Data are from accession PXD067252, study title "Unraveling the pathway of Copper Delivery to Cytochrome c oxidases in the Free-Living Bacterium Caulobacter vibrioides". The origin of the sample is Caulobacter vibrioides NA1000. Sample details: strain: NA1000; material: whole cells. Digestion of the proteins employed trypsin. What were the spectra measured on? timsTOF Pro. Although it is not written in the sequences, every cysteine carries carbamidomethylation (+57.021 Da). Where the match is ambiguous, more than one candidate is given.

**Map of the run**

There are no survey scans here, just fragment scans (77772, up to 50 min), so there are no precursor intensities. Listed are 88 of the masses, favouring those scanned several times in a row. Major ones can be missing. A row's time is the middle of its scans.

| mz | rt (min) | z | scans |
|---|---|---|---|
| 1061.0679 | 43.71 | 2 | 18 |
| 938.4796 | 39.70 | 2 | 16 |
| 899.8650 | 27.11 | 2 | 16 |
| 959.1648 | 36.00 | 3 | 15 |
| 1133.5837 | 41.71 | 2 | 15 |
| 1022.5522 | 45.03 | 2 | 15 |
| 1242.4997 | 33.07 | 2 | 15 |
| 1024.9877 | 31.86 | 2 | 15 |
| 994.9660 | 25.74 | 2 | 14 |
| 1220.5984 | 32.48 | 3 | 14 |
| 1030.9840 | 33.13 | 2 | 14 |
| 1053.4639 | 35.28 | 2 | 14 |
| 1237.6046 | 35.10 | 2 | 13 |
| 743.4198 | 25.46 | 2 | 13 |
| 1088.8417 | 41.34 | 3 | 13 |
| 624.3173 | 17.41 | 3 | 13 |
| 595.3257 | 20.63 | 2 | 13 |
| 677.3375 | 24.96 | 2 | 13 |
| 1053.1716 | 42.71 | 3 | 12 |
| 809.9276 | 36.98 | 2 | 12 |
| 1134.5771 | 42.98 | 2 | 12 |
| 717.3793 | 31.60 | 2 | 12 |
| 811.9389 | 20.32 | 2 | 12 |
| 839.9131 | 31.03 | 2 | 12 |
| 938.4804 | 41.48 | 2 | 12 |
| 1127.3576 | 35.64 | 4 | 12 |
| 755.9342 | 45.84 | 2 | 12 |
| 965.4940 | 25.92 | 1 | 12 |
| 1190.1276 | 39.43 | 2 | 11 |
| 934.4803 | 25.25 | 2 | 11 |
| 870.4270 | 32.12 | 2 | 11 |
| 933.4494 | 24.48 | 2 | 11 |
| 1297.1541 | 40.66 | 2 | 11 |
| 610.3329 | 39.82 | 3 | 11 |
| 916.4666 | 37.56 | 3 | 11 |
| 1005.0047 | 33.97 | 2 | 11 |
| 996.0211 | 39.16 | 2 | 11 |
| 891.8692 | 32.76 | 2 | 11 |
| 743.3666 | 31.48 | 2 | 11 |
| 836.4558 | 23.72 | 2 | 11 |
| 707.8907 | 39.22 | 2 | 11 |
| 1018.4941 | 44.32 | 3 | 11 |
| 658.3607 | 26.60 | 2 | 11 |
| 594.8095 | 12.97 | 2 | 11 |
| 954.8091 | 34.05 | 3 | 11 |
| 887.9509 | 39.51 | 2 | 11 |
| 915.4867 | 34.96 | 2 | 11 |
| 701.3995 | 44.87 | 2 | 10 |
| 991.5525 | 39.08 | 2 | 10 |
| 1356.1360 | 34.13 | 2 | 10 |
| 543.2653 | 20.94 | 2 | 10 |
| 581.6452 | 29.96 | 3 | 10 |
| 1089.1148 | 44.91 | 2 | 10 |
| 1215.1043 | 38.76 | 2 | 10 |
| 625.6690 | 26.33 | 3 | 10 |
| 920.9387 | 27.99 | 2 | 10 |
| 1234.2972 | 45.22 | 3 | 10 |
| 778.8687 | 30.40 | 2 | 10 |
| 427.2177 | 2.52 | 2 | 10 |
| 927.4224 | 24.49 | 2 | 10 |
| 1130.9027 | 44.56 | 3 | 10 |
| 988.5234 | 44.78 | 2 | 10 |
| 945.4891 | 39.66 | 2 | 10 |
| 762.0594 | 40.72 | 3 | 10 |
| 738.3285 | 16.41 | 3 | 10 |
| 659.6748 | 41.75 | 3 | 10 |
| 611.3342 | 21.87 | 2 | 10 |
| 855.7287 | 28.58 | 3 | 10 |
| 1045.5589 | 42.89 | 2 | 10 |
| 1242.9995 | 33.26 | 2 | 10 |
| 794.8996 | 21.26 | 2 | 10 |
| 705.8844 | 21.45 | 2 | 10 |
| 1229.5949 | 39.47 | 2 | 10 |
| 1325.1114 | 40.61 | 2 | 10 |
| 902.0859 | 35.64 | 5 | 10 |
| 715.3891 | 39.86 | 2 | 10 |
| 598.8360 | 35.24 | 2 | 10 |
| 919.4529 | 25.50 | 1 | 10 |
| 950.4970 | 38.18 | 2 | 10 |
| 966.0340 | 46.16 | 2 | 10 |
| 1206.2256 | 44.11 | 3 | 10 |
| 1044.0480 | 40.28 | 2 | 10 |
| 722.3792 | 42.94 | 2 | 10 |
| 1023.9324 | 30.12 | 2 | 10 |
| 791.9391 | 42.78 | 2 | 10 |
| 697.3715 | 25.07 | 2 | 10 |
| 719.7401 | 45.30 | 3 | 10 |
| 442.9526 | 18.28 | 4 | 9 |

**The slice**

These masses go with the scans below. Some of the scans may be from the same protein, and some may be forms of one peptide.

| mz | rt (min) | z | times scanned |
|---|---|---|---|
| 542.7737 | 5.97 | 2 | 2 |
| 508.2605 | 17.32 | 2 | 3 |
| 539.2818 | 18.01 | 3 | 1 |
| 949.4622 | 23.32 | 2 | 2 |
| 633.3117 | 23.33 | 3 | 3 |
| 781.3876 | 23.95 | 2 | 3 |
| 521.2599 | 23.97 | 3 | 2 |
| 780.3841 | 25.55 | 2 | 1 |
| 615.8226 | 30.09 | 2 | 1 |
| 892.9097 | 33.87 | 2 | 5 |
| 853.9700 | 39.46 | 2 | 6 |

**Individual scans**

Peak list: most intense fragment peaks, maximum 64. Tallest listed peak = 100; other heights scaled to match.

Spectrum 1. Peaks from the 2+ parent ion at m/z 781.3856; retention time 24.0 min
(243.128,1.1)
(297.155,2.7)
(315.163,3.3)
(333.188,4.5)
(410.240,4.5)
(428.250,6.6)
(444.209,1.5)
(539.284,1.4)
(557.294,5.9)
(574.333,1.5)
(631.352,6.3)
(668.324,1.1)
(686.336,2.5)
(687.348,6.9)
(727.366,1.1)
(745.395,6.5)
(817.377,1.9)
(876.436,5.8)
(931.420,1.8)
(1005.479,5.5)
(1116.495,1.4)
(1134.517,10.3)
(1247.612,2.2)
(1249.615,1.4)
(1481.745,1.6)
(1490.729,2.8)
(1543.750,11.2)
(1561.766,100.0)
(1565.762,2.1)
Top hit: ADKLEEMNGQISAR [99%]
Protein: Intermediate filament-like cell shape determinant creS (creS, A0A0H3CD98)
Annotation:
(243.128,1.1) "unknown"
(297.155,2.7) "b3-H2O"
(315.163,3.3) "b3"
(333.188,4.5) "y3"
(410.240,4.5) "b4-H2O"
(428.250,6.6) "b4"
(444.209,1.5) "unknown"
(539.284,1.4) "b5-H2O"
(557.294,5.9) "b5"
(574.333,1.5) "y5"
(631.352,6.3) "y6"
(668.324,1.1) "b6-H2O"
(686.336,2.5) "b6"
(687.348,6.9) "unknown"
(727.366,1.1) "unknown"
(745.395,6.5) "y7"
(817.377,1.9) "b7"
(876.436,5.8) "y8"
(931.420,1.8) "b8"
(1005.479,5.5) "y9"
(1116.495,1.4) "b10"
(1134.517,10.3) "y10"
(1247.612,2.2) "y11"
(1249.615,1.4) "unknown"
(1481.745,1.6) "unknown"
(1490.729,2.8) "y13"
(1543.750,11.2) "unknown"
(1561.766,100.0) "p"
(1565.762,2.1) "unknown"

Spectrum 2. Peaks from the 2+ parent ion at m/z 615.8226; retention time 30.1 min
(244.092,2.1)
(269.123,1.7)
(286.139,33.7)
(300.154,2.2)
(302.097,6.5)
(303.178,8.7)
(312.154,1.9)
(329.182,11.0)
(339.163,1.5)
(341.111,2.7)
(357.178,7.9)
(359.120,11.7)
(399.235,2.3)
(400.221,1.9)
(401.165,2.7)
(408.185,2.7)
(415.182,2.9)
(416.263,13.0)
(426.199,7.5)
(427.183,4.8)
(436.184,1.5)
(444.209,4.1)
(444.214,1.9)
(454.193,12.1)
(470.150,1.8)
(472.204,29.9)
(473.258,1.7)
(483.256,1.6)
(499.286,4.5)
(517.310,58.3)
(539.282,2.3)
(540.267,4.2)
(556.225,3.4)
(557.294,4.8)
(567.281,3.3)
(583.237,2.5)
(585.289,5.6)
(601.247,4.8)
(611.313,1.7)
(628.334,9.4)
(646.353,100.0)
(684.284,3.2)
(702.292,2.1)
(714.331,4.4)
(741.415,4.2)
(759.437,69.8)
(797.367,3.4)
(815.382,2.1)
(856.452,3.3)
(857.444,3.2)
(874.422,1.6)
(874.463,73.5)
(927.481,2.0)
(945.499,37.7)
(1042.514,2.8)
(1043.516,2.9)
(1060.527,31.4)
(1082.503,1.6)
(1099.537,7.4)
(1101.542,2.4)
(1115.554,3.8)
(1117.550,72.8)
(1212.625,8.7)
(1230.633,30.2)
Top hit: IGDADLETLQR [99%]
Protein: Histidine ammonia-lyase (hutH, B8H2S1)
Annotation:
(244.092,2.1) "internal-GDA"
(269.123,1.7) "unknown"
(286.139,33.7) "b3"
(300.154,2.2) "internal-ADL"
(302.097,6.5) "internal-DAD"
(303.178,8.7) "y2"
(312.154,1.9) "unknown"
(329.182,11.0) "a4"
(339.163,1.5) "b4-H2O"
(341.111,2.7) "unknown"
(357.178,7.9) "b4"
(359.120,11.7) "internal-GDAD"
(399.235,2.3) "y3-NH3"
(400.221,1.9) "unknown"
(401.165,2.7) "unknown"
(408.185,2.7) "unknown"
(415.182,2.9) "internal-DADL"
(416.263,13.0) "y3"
(426.199,7.5) "unknown"
(427.183,4.8) "unknown"
(436.184,1.5) "unknown"
(444.209,4.1) "a5"
(444.214,1.9) "unknown"
(454.193,12.1) "b5-H2O"
(470.150,1.8) "unknown"
(472.204,29.9) "b5"
(473.258,1.7) "y8^2"
(483.256,1.6) "unknown"
(499.286,4.5) "unknown"
(517.310,58.3) "y4"
(539.282,2.3) "unknown"
(540.267,4.2) "unknown"
(556.225,3.4) "unknown"
(557.294,4.8) "a6"
(567.281,3.3) "b6-H2O"
(583.237,2.5) "unknown"
(585.289,5.6) "b6"
(601.247,4.8) "unknown"
(611.313,1.7) "unknown"
(628.334,9.4) "unknown"
(646.353,100.0) "y5"
(684.284,3.2) "unknown"
(702.292,2.1) "unknown"
(714.331,4.4) "b7"
(741.415,4.2) "unknown"
(759.437,69.8) "y6"
(797.367,3.4) "b8-H2O"
(815.382,2.1) "b8"
(856.452,3.3) "y7-H2O"
(857.444,3.2) "y7-NH3"
(874.422,1.6) "unknown"
(874.463,73.5) "y7"
(927.481,2.0) "unknown"
(945.499,37.7) "y8"
(1042.514,2.8) "y9-H2O"
(1043.516,2.9) "y9-H2O 13C"
(1060.527,31.4) "y9"
(1082.503,1.6) "unknown"
(1099.537,7.4) "y10-H2O"
(1101.542,2.4) "unknown"
(1115.554,3.8) "unknown"
(1117.550,72.8) "y10"
(1212.625,8.7) "unknown"
(1230.633,30.2) "p"

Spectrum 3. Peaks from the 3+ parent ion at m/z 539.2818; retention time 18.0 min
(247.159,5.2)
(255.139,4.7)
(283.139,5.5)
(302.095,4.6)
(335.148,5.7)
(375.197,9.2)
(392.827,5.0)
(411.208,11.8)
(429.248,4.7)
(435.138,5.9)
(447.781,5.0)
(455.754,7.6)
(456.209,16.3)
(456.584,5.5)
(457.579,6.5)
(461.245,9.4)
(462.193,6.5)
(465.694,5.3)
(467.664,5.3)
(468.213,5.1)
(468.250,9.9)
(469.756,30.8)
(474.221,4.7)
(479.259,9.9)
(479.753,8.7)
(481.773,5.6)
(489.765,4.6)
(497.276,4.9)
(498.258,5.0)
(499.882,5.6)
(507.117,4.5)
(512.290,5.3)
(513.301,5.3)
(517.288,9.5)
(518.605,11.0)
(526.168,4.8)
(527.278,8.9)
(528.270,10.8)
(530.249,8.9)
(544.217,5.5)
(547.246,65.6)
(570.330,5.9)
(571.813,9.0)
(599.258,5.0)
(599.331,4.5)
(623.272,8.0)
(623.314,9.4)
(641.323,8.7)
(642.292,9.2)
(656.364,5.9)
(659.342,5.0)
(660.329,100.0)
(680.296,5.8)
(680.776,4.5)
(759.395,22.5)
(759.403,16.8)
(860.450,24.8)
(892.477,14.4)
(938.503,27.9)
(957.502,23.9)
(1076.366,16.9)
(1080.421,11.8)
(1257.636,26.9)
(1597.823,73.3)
Top hit: ETKN(+0.98)GKPTVLGDEAR [98%]
Protein: Intermediate filament-like cell shape determinant creS (creS, A0A0H3CD98)
Annotation:
(247.159,5.2) "unknown"
(255.139,4.7) "unknown"
(283.139,5.5) "unknown"
(302.095,4.6) "unknown"
(335.148,5.7) "unknown"
(375.197,9.2) "y3"
(392.827,5.0) "unknown"
(411.208,11.8) "unknown"
(429.248,4.7) "internal-KN(+0.98)GK"
(435.138,5.9) "unknown"
(447.781,5.0) "unknown"
(455.754,7.6) "unknown"
(456.209,16.3) "b4-H2O"
(456.584,5.5) "unknown"
(457.579,6.5) "unknown"
(461.245,9.4) "unknown"
(462.193,6.5) "unknown"
(465.694,5.3) "unknown"
(467.664,5.3) "unknown"
(468.213,5.1) "unknown"
(468.250,9.9) "unknown"
(469.756,30.8) "b9-H2O^2"
(474.221,4.7) "b4"
(479.259,9.9) "y9^2"
(479.753,8.7) "unknown"
(481.773,5.6) "unknown"
(489.765,4.6) "unknown"
(497.276,4.9) "unknown"
(498.258,5.0) "unknown"
(499.882,5.6) "unknown"
(507.117,4.5) "unknown"
(512.290,5.3) "unknown"
(513.301,5.3) "unknown"
(517.288,9.5) "unknown"
(518.605,11.0) "unknown"
(526.168,4.8) "unknown"
(527.278,8.9) "unknown"
(528.270,10.8) "unknown"
(530.249,8.9) "unknown"
(544.217,5.5) "unknown"
(547.246,65.6) "y5"
(570.330,5.9) "unknown"
(571.813,9.0) "y11^2"
(599.258,5.0) "unknown"
(599.331,4.5) "unknown"
(623.272,8.0) "unknown"
(623.314,9.4) "unknown"
(641.323,8.7) "b6-H2O"
(642.292,9.2) "unknown"
(656.364,5.9) "unknown"
(659.342,5.0) "b6"
(660.329,100.0) "y6"
(680.296,5.8) "unknown"
(680.776,4.5) "unknown"
(759.395,22.5) "unknown"
(759.403,16.8) "y7"
(860.450,24.8) "y8"
(892.477,14.4) "unknown"
(938.503,27.9) "b9-H2O"
(957.502,23.9) "y9"
(1076.366,16.9) "unknown"
(1080.421,11.8) "unknown"
(1257.636,26.9) "y12"
(1597.823,73.3) "unknown"

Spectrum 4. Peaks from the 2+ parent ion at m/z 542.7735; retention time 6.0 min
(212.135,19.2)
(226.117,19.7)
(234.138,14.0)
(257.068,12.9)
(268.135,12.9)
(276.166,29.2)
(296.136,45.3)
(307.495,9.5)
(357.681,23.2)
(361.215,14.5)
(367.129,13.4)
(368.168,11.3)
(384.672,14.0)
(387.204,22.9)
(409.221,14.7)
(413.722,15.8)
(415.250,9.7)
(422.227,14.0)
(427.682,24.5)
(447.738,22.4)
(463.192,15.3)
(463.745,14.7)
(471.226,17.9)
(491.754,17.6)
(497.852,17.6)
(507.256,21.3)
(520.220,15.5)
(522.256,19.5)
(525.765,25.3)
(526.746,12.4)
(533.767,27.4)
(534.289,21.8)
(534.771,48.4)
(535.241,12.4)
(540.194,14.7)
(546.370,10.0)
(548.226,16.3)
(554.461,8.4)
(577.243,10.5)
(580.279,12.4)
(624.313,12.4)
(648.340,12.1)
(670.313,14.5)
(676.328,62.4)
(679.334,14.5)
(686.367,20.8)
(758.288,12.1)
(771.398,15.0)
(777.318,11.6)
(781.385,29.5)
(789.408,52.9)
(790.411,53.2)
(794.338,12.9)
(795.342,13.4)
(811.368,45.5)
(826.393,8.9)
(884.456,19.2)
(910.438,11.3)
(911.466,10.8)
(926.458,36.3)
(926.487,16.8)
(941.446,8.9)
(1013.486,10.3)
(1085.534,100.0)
Top hit: ASHLKEDER [99%]
Protein: Histidine ammonia-lyase (hutH, B8H2S1)
Annotation:
(212.135,19.2) "unknown"
(226.117,19.7) "unknown"
(234.138,14.0) "unknown"
(257.068,12.9) "unknown"
(268.135,12.9) "a3"
(276.166,29.2) "unknown"
(296.136,45.3) "b3"
(307.495,9.5) "unknown"
(357.681,23.2) "unknown"
(361.215,14.5) "unknown"
(367.129,13.4) "unknown"
(368.168,11.3) "unknown"
(384.672,14.0) "unknown"
(387.204,22.9) "unknown"
(409.221,14.7) "b4"
(413.722,15.8) "unknown"
(415.250,9.7) "unknown"
(422.227,14.0) "unknown"
(427.682,24.5) "unknown"
(447.738,22.4) "unknown"
(463.192,15.3) "unknown"
(463.745,14.7) "y7^2"
(471.226,17.9) "unknown"
(491.754,17.6) "unknown"
(497.852,17.6) "unknown"
(507.256,21.3) "y8^2"
(520.220,15.5) "unknown"
(522.256,19.5) "unknown"
(525.765,25.3) "unknown"
(526.746,12.4) "unknown"
(533.767,27.4) "p-H2O^2"
(534.289,21.8) "unknown"
(534.771,48.4) "unknown"
(535.241,12.4) "unknown"
(540.194,14.7) "unknown"
(546.370,10.0) "unknown"
(548.226,16.3) "y4"
(554.461,8.4) "unknown"
(577.243,10.5) "unknown"
(580.279,12.4) "unknown"
(624.313,12.4) "unknown"
(648.340,12.1) "b6-H2O"
(670.313,14.5) "unknown"
(676.328,62.4) "y5"
(679.334,14.5) "unknown"
(686.367,20.8) "unknown"
(758.288,12.1) "unknown"
(771.398,15.0) "y6-H2O"
(777.318,11.6) "unknown"
(781.385,29.5) "b7"
(789.408,52.9) "y6"
(790.411,53.2) "y6 13C"
(794.338,12.9) "unknown"
(795.342,13.4) "unknown"
(811.368,45.5) "unknown"
(826.393,8.9) "unknown"
(884.456,19.2) "unknown"
(910.438,11.3) "b8"
(911.466,10.8) "unknown"
(926.458,36.3) "y7"
(926.487,16.8) "unknown"
(941.446,8.9) "unknown"
(1013.486,10.3) "y8"
(1085.534,100.0) "unknown"

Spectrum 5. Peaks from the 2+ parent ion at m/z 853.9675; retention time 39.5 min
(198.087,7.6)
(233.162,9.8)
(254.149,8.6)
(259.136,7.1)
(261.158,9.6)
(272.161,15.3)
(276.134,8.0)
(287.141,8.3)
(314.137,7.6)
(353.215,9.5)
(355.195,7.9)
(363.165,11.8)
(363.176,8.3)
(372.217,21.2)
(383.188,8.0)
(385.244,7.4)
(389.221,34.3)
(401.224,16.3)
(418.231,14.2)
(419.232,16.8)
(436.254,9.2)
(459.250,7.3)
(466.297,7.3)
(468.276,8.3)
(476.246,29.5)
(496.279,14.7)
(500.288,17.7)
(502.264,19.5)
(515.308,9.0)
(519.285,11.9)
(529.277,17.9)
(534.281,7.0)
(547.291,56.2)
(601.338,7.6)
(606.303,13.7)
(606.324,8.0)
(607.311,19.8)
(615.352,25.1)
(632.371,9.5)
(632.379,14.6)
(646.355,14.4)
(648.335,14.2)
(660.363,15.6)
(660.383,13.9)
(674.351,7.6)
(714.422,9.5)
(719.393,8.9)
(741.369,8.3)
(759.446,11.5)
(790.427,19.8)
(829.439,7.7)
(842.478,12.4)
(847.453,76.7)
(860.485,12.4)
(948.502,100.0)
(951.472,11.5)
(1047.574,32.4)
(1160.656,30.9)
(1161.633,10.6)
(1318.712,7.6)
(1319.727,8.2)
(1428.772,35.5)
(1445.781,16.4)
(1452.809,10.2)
Top hit: LFQSALVTGALSTEAAK [99%]
Protein: Histidine ammonia-lyase (hutH, B8H2S1)
Annotation:
(198.087,7.6) "unknown"
(233.162,9.8) "a2"
(254.149,8.6) "unknown"
(259.136,7.1) "unknown"
(261.158,9.6) "b2"
(272.161,15.3) "y3-NH3"
(276.134,8.0) "internal-FQ"
(287.141,8.3) "unknown"
(314.137,7.6) "unknown"
(353.215,9.5) "unknown"
(355.195,7.9) "unknown"
(363.165,11.8) "internal-FQS"
(363.176,8.3) "unknown"
(372.217,21.2) "unknown"
(383.188,8.0) "unknown"
(385.244,7.4) "internal-ALVT"
(389.221,34.3) "b3"
(401.224,16.3) "unknown"
(418.231,14.2) "y4"
(419.232,16.8) "unknown"
(436.254,9.2) "unknown"
(459.250,7.3) "unknown"
(466.297,7.3) "unknown"
(468.276,8.3) "unknown"
(476.246,29.5) "b4"
(496.279,14.7) "unknown"
(500.288,17.7) "unknown"
(502.264,19.5) "unknown"
(515.308,9.0) "unknown"
(519.285,11.9) "y5"
(529.277,17.9) "b5-H2O"
(534.281,7.0) "unknown"
(547.291,56.2) "b5"
(601.338,7.6) "unknown"
(606.303,13.7) "y6"
(606.324,8.0) "unknown"
(607.311,19.8) "unknown"
(615.352,25.1) "unknown"
(632.371,9.5) "unknown"
(632.379,14.6) "a6"
(646.355,14.4) "unknown"
(648.335,14.2) "unknown"
(660.363,15.6) "b6"
(660.383,13.9) "unknown"
(674.351,7.6) "unknown"
(714.422,9.5) "unknown"
(719.393,8.9) "y7"
(741.369,8.3) "unknown"
(759.446,11.5) "b7"
(790.427,19.8) "y8"
(829.439,7.7) "y9-H2O"
(842.478,12.4) "b8-H2O"
(847.453,76.7) "y9"
(860.485,12.4) "b8"
(948.502,100.0) "y10"
(951.472,11.5) "unknown"
(1047.574,32.4) "y11"
(1160.656,30.9) "y12"
(1161.633,10.6) "unknown"
(1318.712,7.6) "y14"
(1319.727,8.2) "unknown"
(1428.772,35.5) "y15-H2O"
(1445.781,16.4) "unknown"
(1452.809,10.2) "unknown"

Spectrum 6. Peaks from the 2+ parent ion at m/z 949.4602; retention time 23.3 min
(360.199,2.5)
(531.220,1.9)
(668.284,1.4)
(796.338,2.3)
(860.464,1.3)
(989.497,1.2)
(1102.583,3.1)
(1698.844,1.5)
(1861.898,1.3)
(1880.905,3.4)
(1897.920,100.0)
Top hit: AEAMQHQIESTQAIGQR [90%]
Protein: Intermediate filament-like cell shape determinant creS (creS, A0A0H3CD98)
Annotation:
(360.199,2.5) "y3"
(531.220,1.9) "b5"
(668.284,1.4) "b6"
(796.338,2.3) "b7"
(860.464,1.3) "y8"
(989.497,1.2) "y9"
(1102.583,3.1) "y10"
(1698.844,1.5) "unknown"
(1861.898,1.3) "unknown"
(1880.905,3.4) "unknown"
(1897.920,100.0) "p"

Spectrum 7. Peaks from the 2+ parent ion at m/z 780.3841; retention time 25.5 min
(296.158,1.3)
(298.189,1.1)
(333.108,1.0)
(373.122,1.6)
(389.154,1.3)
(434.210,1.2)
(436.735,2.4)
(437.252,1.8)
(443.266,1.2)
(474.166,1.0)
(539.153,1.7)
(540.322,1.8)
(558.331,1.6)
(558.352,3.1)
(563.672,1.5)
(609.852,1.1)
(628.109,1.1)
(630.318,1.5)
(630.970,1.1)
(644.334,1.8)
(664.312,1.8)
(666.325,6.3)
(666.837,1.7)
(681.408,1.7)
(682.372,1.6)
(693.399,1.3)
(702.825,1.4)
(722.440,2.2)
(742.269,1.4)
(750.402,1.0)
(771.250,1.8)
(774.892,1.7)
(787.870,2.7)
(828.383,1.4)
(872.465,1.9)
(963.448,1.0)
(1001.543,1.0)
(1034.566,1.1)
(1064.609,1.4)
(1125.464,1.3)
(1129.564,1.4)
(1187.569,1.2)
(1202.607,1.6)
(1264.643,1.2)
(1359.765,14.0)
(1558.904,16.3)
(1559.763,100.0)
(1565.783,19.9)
Top hit: LDAMQEAQDQVRR [90%]
Protein: Intermediate filament-like cell shape determinant creS (creS, A0A0H3CD98)
Annotation:
(296.158,1.3) "unknown"
(298.189,1.1) "unknown"
(333.108,1.0) "unknown"
(373.122,1.6) "unknown"
(389.154,1.3) "unknown"
(434.210,1.2) "unknown"
(436.735,2.4) "y7^2"
(437.252,1.8) "unknown"
(443.266,1.2) "unknown"
(474.166,1.0) "unknown"
(539.153,1.7) "unknown"
(540.322,1.8) "unknown"
(558.331,1.6) "unknown"
(558.352,3.1) "unknown"
(563.672,1.5) "unknown"
(609.852,1.1) "unknown"
(628.109,1.1) "unknown"
(630.318,1.5) "unknown"
(630.970,1.1) "unknown"
(644.334,1.8) "unknown"
(664.312,1.8) "unknown"
(666.325,6.3) "y11^2"
(666.837,1.7) "unknown"
(681.408,1.7) "unknown"
(682.372,1.6) "unknown"
(693.399,1.3) "unknown"
(702.825,1.4) "unknown"
(722.440,2.2) "unknown"
(742.269,1.4) "unknown"
(750.402,1.0) "unknown"
(771.250,1.8) "unknown"
(774.892,1.7) "unknown"
(787.870,2.7) "unknown"
(828.383,1.4) "unknown"
(872.465,1.9) "y7"
(963.448,1.0) "unknown"
(1001.543,1.0) "unknown"
(1034.566,1.1) "unknown"
(1064.609,1.4) "unknown"
(1125.464,1.3) "unknown"
(1129.564,1.4) "y9"
(1187.569,1.2) "unknown"
(1202.607,1.6) "unknown"
(1264.643,1.2) "unknown"
(1359.765,14.0) "unknown"
(1558.904,16.3) "unknown"
(1559.763,100.0) "unknown"
(1565.783,19.9) "unknown"

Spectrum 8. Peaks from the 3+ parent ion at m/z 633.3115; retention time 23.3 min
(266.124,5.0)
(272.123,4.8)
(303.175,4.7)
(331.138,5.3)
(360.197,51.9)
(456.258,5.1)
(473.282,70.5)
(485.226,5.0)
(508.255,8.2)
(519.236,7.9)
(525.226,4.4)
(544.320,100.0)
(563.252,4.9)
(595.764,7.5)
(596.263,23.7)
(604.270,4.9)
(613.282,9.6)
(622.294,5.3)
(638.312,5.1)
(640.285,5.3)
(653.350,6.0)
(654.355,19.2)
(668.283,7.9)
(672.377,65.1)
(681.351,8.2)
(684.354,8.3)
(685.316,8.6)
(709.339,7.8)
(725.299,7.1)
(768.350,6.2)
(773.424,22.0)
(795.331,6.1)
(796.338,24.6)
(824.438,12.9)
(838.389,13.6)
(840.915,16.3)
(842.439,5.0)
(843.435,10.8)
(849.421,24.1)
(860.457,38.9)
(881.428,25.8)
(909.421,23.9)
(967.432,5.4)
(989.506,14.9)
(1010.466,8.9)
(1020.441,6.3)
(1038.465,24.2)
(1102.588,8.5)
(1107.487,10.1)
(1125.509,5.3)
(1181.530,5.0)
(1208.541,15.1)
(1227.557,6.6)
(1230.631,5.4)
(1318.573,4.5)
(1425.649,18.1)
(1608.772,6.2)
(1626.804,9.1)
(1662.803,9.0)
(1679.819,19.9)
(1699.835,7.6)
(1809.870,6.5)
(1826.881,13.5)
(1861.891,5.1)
Same neutral mass as scan 6, at another charge and at about the same time. Shared peaks include that scan's b6, b7, y3, y8, y9 and y10.
Top hit: AEAMQHQIESTQAIGQR [99%]
Protein: Intermediate filament-like cell shape determinant creS (creS, A0A0H3CD98)
Annotation:
(266.124,5.0) "internal-QH"
(272.123,4.8) "b3"
(303.175,4.7) "y2"
(331.138,5.3) "unknown"
(360.197,51.9) "y3"
(456.258,5.1) "y4-NH3"
(473.282,70.5) "y4"
(485.226,5.0) "unknown"
(508.255,8.2) "unknown"
(519.236,7.9) "unknown"
(525.226,4.4) "internal-MQHQ"
(544.320,100.0) "y5"
(563.252,4.9) "b10^2"
(595.764,7.5) "unknown"
(596.263,23.7) "unknown"
(604.270,4.9) "unknown"
(613.282,9.6) "unknown"
(622.294,5.3) "unknown"
(638.312,5.1) "unknown"
(640.285,5.3) "a6"
(653.350,6.0) "unknown"
(654.355,19.2) "unknown"
(668.283,7.9) "b6"
(672.377,65.1) "y6"
(681.351,8.2) "unknown"
(684.354,8.3) "y12^2"
(685.316,8.6) "unknown"
(709.339,7.8) "unknown"
(725.299,7.1) "unknown"
(768.350,6.2) "a7"
(773.424,22.0) "y7"
(795.331,6.1) "unknown"
(796.338,24.6) "b7"
(824.438,12.9) "unknown"
(838.389,13.6) "unknown"
(840.915,16.3) "y15-NH3^2"
(842.439,5.0) "y8-H2O"
(843.435,10.8) "y8-NH3"
(849.421,24.1) "y15^2"
(860.457,38.9) "y8"
(881.428,25.8) "a8"
(909.421,23.9) "b8"
(967.432,5.4) "unknown"
(989.506,14.9) "y9"
(1010.466,8.9) "a9"
(1020.441,6.3) "unknown"
(1038.465,24.2) "b9"
(1102.588,8.5) "y10"
(1107.487,10.1) "b10-H2O"
(1125.509,5.3) "b10"
(1181.530,5.0) "unknown"
(1208.541,15.1) "b11-H2O"
(1227.557,6.6) "unknown"
(1230.631,5.4) "y11"
(1318.573,4.5) "unknown"
(1425.649,18.1) "b13"
(1608.772,6.2) "y14-H2O"
(1626.804,9.1) "y14"
(1662.803,9.0) "unknown"
(1679.819,19.9) "y15-H2O"
(1699.835,7.6) "unknown"
(1809.870,6.5) "y16-NH3"
(1826.881,13.5) "y16"
(1861.891,5.1) "unknown"

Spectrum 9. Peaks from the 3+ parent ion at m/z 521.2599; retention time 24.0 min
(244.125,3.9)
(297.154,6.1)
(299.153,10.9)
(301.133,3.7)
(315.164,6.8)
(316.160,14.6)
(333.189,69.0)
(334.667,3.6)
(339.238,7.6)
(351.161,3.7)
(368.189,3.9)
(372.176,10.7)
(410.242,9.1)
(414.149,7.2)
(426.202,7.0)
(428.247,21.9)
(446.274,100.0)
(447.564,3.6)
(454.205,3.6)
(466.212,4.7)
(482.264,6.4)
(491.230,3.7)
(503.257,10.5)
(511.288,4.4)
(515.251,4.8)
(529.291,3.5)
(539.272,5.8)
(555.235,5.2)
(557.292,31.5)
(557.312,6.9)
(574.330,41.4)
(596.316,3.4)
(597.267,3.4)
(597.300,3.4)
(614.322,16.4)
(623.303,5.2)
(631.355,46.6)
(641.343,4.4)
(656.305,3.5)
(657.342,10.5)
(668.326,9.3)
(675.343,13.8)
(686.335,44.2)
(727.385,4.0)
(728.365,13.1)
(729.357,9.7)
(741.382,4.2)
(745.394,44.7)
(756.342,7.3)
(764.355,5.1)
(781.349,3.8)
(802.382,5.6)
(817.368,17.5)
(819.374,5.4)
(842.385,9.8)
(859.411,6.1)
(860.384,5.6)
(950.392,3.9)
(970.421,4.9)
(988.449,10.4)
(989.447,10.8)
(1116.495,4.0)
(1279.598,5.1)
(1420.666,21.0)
Same neutral mass as scan 1, in a different charge state and at about the same time. Recurring here: that scan's b5, b6, b7, b10, y3, y5, y6 and y7.
Top hit: ADKLEEMNGQISAR [99%]
Protein: Intermediate filament-like cell shape determinant creS (creS, A0A0H3CD98)
Annotation:
(244.125,3.9) "unknown"
(297.154,6.1) "b3-H2O"
(299.153,10.9) "unknown"
(301.133,3.7) "unknown"
(315.164,6.8) "b3"
(316.160,14.6) "y3-NH3"
(333.189,69.0) "y3"
(334.667,3.6) "b6-H2O^2"
(339.238,7.6) "unknown"
(351.161,3.7) "unknown"
(368.189,3.9) "unknown"
(372.176,10.7) "internal-LEE"
(410.242,9.1) "b4-H2O"
(414.149,7.2) "unknown"
(426.202,7.0) "unknown"
(428.247,21.9) "b4"
(446.274,100.0) "y4"
(447.564,3.6) "unknown"
(454.205,3.6) "unknown"
(466.212,4.7) "b8^2"
(482.264,6.4) "unknown"
(491.230,3.7) "unknown"
(503.257,10.5) "unknown"
(511.288,4.4) "unknown"
(515.251,4.8) "p-H2O^3"
(529.291,3.5) "unknown"
(539.272,5.8) "unknown"
(555.235,5.2) "unknown"
(557.292,31.5) "b5"
(557.312,6.9) "y5-NH3"
(574.330,41.4) "y5"
(596.316,3.4) "unknown"
(597.267,3.4) "unknown"
(597.300,3.4) "unknown"
(614.322,16.4) "y6-NH3"
(623.303,5.2) "unknown"
(631.355,46.6) "y6"
(641.343,4.4) "unknown"
(656.305,3.5) "unknown"
(657.342,10.5) "unknown"
(668.326,9.3) "b6-H2O"
(675.343,13.8) "unknown"
(686.335,44.2) "b6"
(727.385,4.0) "y7-H2O"
(728.365,13.1) "y7-NH3"
(729.357,9.7) "unknown"
(741.382,4.2) "unknown"
(745.394,44.7) "y7"
(756.342,7.3) "unknown"
(764.355,5.1) "unknown"
(781.349,3.8) "unknown"
(802.382,5.6) "unknown"
(817.368,17.5) "b7"
(819.374,5.4) "unknown"
(842.385,9.8) "unknown"
(859.411,6.1) "y8-NH3"
(860.384,5.6) "unknown"
(950.392,3.9) "unknown"
(970.421,4.9) "b9-H2O"
(988.449,10.4) "b9"
(989.447,10.8) "b9 13C"
(1116.495,4.0) "b10"
(1279.598,5.1) "unknown"
(1420.666,21.0) "unknown"

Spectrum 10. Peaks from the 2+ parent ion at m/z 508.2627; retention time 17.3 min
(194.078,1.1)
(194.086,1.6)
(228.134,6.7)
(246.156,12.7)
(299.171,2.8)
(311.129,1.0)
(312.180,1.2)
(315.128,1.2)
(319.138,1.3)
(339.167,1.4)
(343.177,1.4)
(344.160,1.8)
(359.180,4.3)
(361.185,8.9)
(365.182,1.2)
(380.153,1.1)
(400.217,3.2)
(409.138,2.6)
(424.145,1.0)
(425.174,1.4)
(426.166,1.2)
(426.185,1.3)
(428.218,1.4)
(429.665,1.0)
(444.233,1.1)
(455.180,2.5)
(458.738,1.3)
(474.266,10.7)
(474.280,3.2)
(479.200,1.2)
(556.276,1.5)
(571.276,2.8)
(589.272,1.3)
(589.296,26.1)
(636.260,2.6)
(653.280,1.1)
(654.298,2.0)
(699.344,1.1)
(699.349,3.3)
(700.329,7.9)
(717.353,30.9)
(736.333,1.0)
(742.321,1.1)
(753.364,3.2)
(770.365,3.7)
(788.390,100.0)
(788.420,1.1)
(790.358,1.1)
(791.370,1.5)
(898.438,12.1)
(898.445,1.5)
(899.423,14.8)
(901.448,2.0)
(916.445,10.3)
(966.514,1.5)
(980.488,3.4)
Top hit: VQAQDIDAR [99%]
Protein: Intermediate filament-like cell shape determinant creS (creS, A0A0H3CD98)
Annotation:
(194.078,1.1) "unknown"
(194.086,1.6) "unknown"
(228.134,6.7) "b2"
(246.156,12.7) "y2"
(299.171,2.8) "b3"
(311.129,1.0) "unknown"
(312.180,1.2) "unknown"
(315.128,1.2) "internal-AQD"
(319.138,1.3) "unknown"
(339.167,1.4) "unknown"
(343.177,1.4) "unknown"
(344.160,1.8) "y3-NH3"
(359.180,4.3) "y6^2"
(361.185,8.9) "y3"
(365.182,1.2) "unknown"
(380.153,1.1) "unknown"
(400.217,3.2) "unknown"
(409.138,2.6) "unknown"
(424.145,1.0) "unknown"
(425.174,1.4) "unknown"
(426.166,1.2) "unknown"
(426.185,1.3) "unknown"
(428.218,1.4) "unknown"
(429.665,1.0) "unknown"
(444.233,1.1) "unknown"
(455.180,2.5) "unknown"
(458.738,1.3) "unknown"
(474.266,10.7) "y4"
(474.280,3.2) "unknown"
(479.200,1.2) "unknown"
(556.276,1.5) "unknown"
(571.276,2.8) "unknown"
(589.272,1.3) "unknown"
(589.296,26.1) "y5"
(636.260,2.6) "unknown"
(653.280,1.1) "unknown"
(654.298,2.0) "unknown"
(699.344,1.1) "y6-H2O"
(699.349,3.3) "unknown"
(700.329,7.9) "y6-NH3"
(717.353,30.9) "y6"
(736.333,1.0) "unknown"
(742.321,1.1) "unknown"
(753.364,3.2) "unknown"
(770.365,3.7) "b7"
(788.390,100.0) "y7"
(788.420,1.1) "unknown"
(790.358,1.1) "unknown"
(791.370,1.5) "unknown"
(898.438,12.1) "y8-H2O"
(898.445,1.5) "unknown"
(899.423,14.8) "y8-NH3"
(901.448,2.0) "unknown"
(916.445,10.3) "y8"
(966.514,1.5) "unknown"
(980.488,3.4) "unknown"

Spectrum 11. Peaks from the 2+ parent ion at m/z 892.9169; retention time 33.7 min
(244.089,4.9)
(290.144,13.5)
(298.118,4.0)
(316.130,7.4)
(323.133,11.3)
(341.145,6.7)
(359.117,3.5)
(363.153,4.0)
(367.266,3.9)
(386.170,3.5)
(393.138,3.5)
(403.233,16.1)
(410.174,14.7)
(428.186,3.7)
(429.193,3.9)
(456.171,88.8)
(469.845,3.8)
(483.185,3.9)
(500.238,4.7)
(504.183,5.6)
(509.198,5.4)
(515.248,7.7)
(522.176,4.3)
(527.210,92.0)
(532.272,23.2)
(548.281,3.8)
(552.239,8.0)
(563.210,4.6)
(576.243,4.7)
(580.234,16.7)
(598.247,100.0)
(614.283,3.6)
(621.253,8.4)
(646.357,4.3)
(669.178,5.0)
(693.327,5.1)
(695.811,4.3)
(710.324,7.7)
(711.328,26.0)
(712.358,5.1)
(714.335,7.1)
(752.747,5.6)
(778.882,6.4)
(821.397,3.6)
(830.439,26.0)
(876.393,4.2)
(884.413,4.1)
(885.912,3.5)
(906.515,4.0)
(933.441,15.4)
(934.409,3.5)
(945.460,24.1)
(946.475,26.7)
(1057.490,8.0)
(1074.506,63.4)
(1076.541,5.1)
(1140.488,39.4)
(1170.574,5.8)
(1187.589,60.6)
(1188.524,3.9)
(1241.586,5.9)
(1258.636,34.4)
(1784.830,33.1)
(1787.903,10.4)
Top hit: (-17.03)-QTQDAALEDNALEIDR [99%]
Protein: Intermediate filament-like cell shape determinant creS (creS, A0A0H3CD98)
Annotation:
(244.089,4.9) "unknown"
(290.144,13.5) "y2"
(298.118,4.0) "unknown"
(316.130,7.4) "unknown"
(323.133,11.3) "b3-H2O"
(341.145,6.7) "b3"
(359.117,3.5) "internal-EDN"
(363.153,4.0) "unknown"
(367.266,3.9) "unknown"
(386.170,3.5) "internal-QDAA"
(393.138,3.5) "unknown"
(403.233,16.1) "y3"
(410.174,14.7) "unknown"
(428.186,3.7) "unknown"
(429.193,3.9) "unknown"
(456.171,88.8) "b4"
(469.845,3.8) "unknown"
(483.185,3.9) "unknown"
(500.238,4.7) "unknown"
(504.183,5.6) "unknown"
(509.198,5.4) "b5-H2O"
(515.248,7.7) "y4-NH3"
(522.176,4.3) "unknown"
(527.210,92.0) "b5"
(532.272,23.2) "y4"
(548.281,3.8) "unknown"
(552.239,8.0) "unknown"
(563.210,4.6) "unknown"
(576.243,4.7) "unknown"
(580.234,16.7) "b6-H2O"
(598.247,100.0) "b6"
(614.283,3.6) "unknown"
(621.253,8.4) "unknown"
(646.357,4.3) "unknown"
(669.178,5.0) "unknown"
(693.327,5.1) "b7-H2O"
(695.811,4.3) "unknown"
(710.324,7.7) "unknown"
(711.328,26.0) "b7"
(712.358,5.1) "unknown"
(714.335,7.1) "y13-NH3^2"
(752.747,5.6) "unknown"
(778.882,6.4) "unknown"
(821.397,3.6) "unknown"
(830.439,26.0) "y7"
(876.393,4.2) "unknown"
(884.413,4.1) "p-NH3^2"
(885.912,3.5) "unknown"
(906.515,4.0) "unknown"
(933.441,15.4) "unknown"
(934.409,3.5) "unknown"
(945.460,24.1) "y8"
(946.475,26.7) "unknown"
(1057.490,8.0) "y9-NH3"
(1074.506,63.4) "y9"
(1076.541,5.1) "unknown"
(1140.488,39.4) "b11"
(1170.574,5.8) "y10-NH3"
(1187.589,60.6) "y10"
(1188.524,3.9) "unknown"
(1241.586,5.9) "y11-NH3"
(1258.636,34.4) "y11"
(1784.830,33.1) "p"
(1787.903,10.4) "unknown"

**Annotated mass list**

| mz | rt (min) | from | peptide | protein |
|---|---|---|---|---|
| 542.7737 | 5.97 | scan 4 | ASHLKEDER | hutH |
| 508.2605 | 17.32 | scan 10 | VQAQDIDAR | creS |
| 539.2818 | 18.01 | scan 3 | ETKN(+0.98)GKPTVLGDEAR | creS |
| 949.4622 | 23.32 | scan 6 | AEAMQHQIESTQAIGQR | creS |
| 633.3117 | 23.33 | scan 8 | AEAMQHQIESTQAIGQR | creS |
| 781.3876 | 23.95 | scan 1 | ADKLEEMNGQISAR | creS |
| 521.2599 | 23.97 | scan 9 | ADKLEEMNGQISAR | creS |
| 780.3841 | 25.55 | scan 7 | LDAMQEAQDQVRR | creS |
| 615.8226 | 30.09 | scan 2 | IGDADLETLQR | hutH |
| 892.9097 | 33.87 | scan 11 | (-17.03)-QTQDAALEDNALEIDR | creS |
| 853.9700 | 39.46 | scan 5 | LFQSALVTGALSTEAAK | hutH |

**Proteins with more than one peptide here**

- Scans 1, 3, 6, 7, 8, 9, 10 and 11: 6 peptides of Intermediate filament-like cell shape determinant creS (creS, A0A0H3CD98). These scans cover residues 10-41, 130-145, 183-191, 294-307 and 392-404 of its 457 residues.
- Scans 2, 4 and 5: 3 peptides of Histidine ammonia-lyase (hutH, B8H2S1). These scans cover residues 71-81, 218-234 and 271-279 of its 513 residues.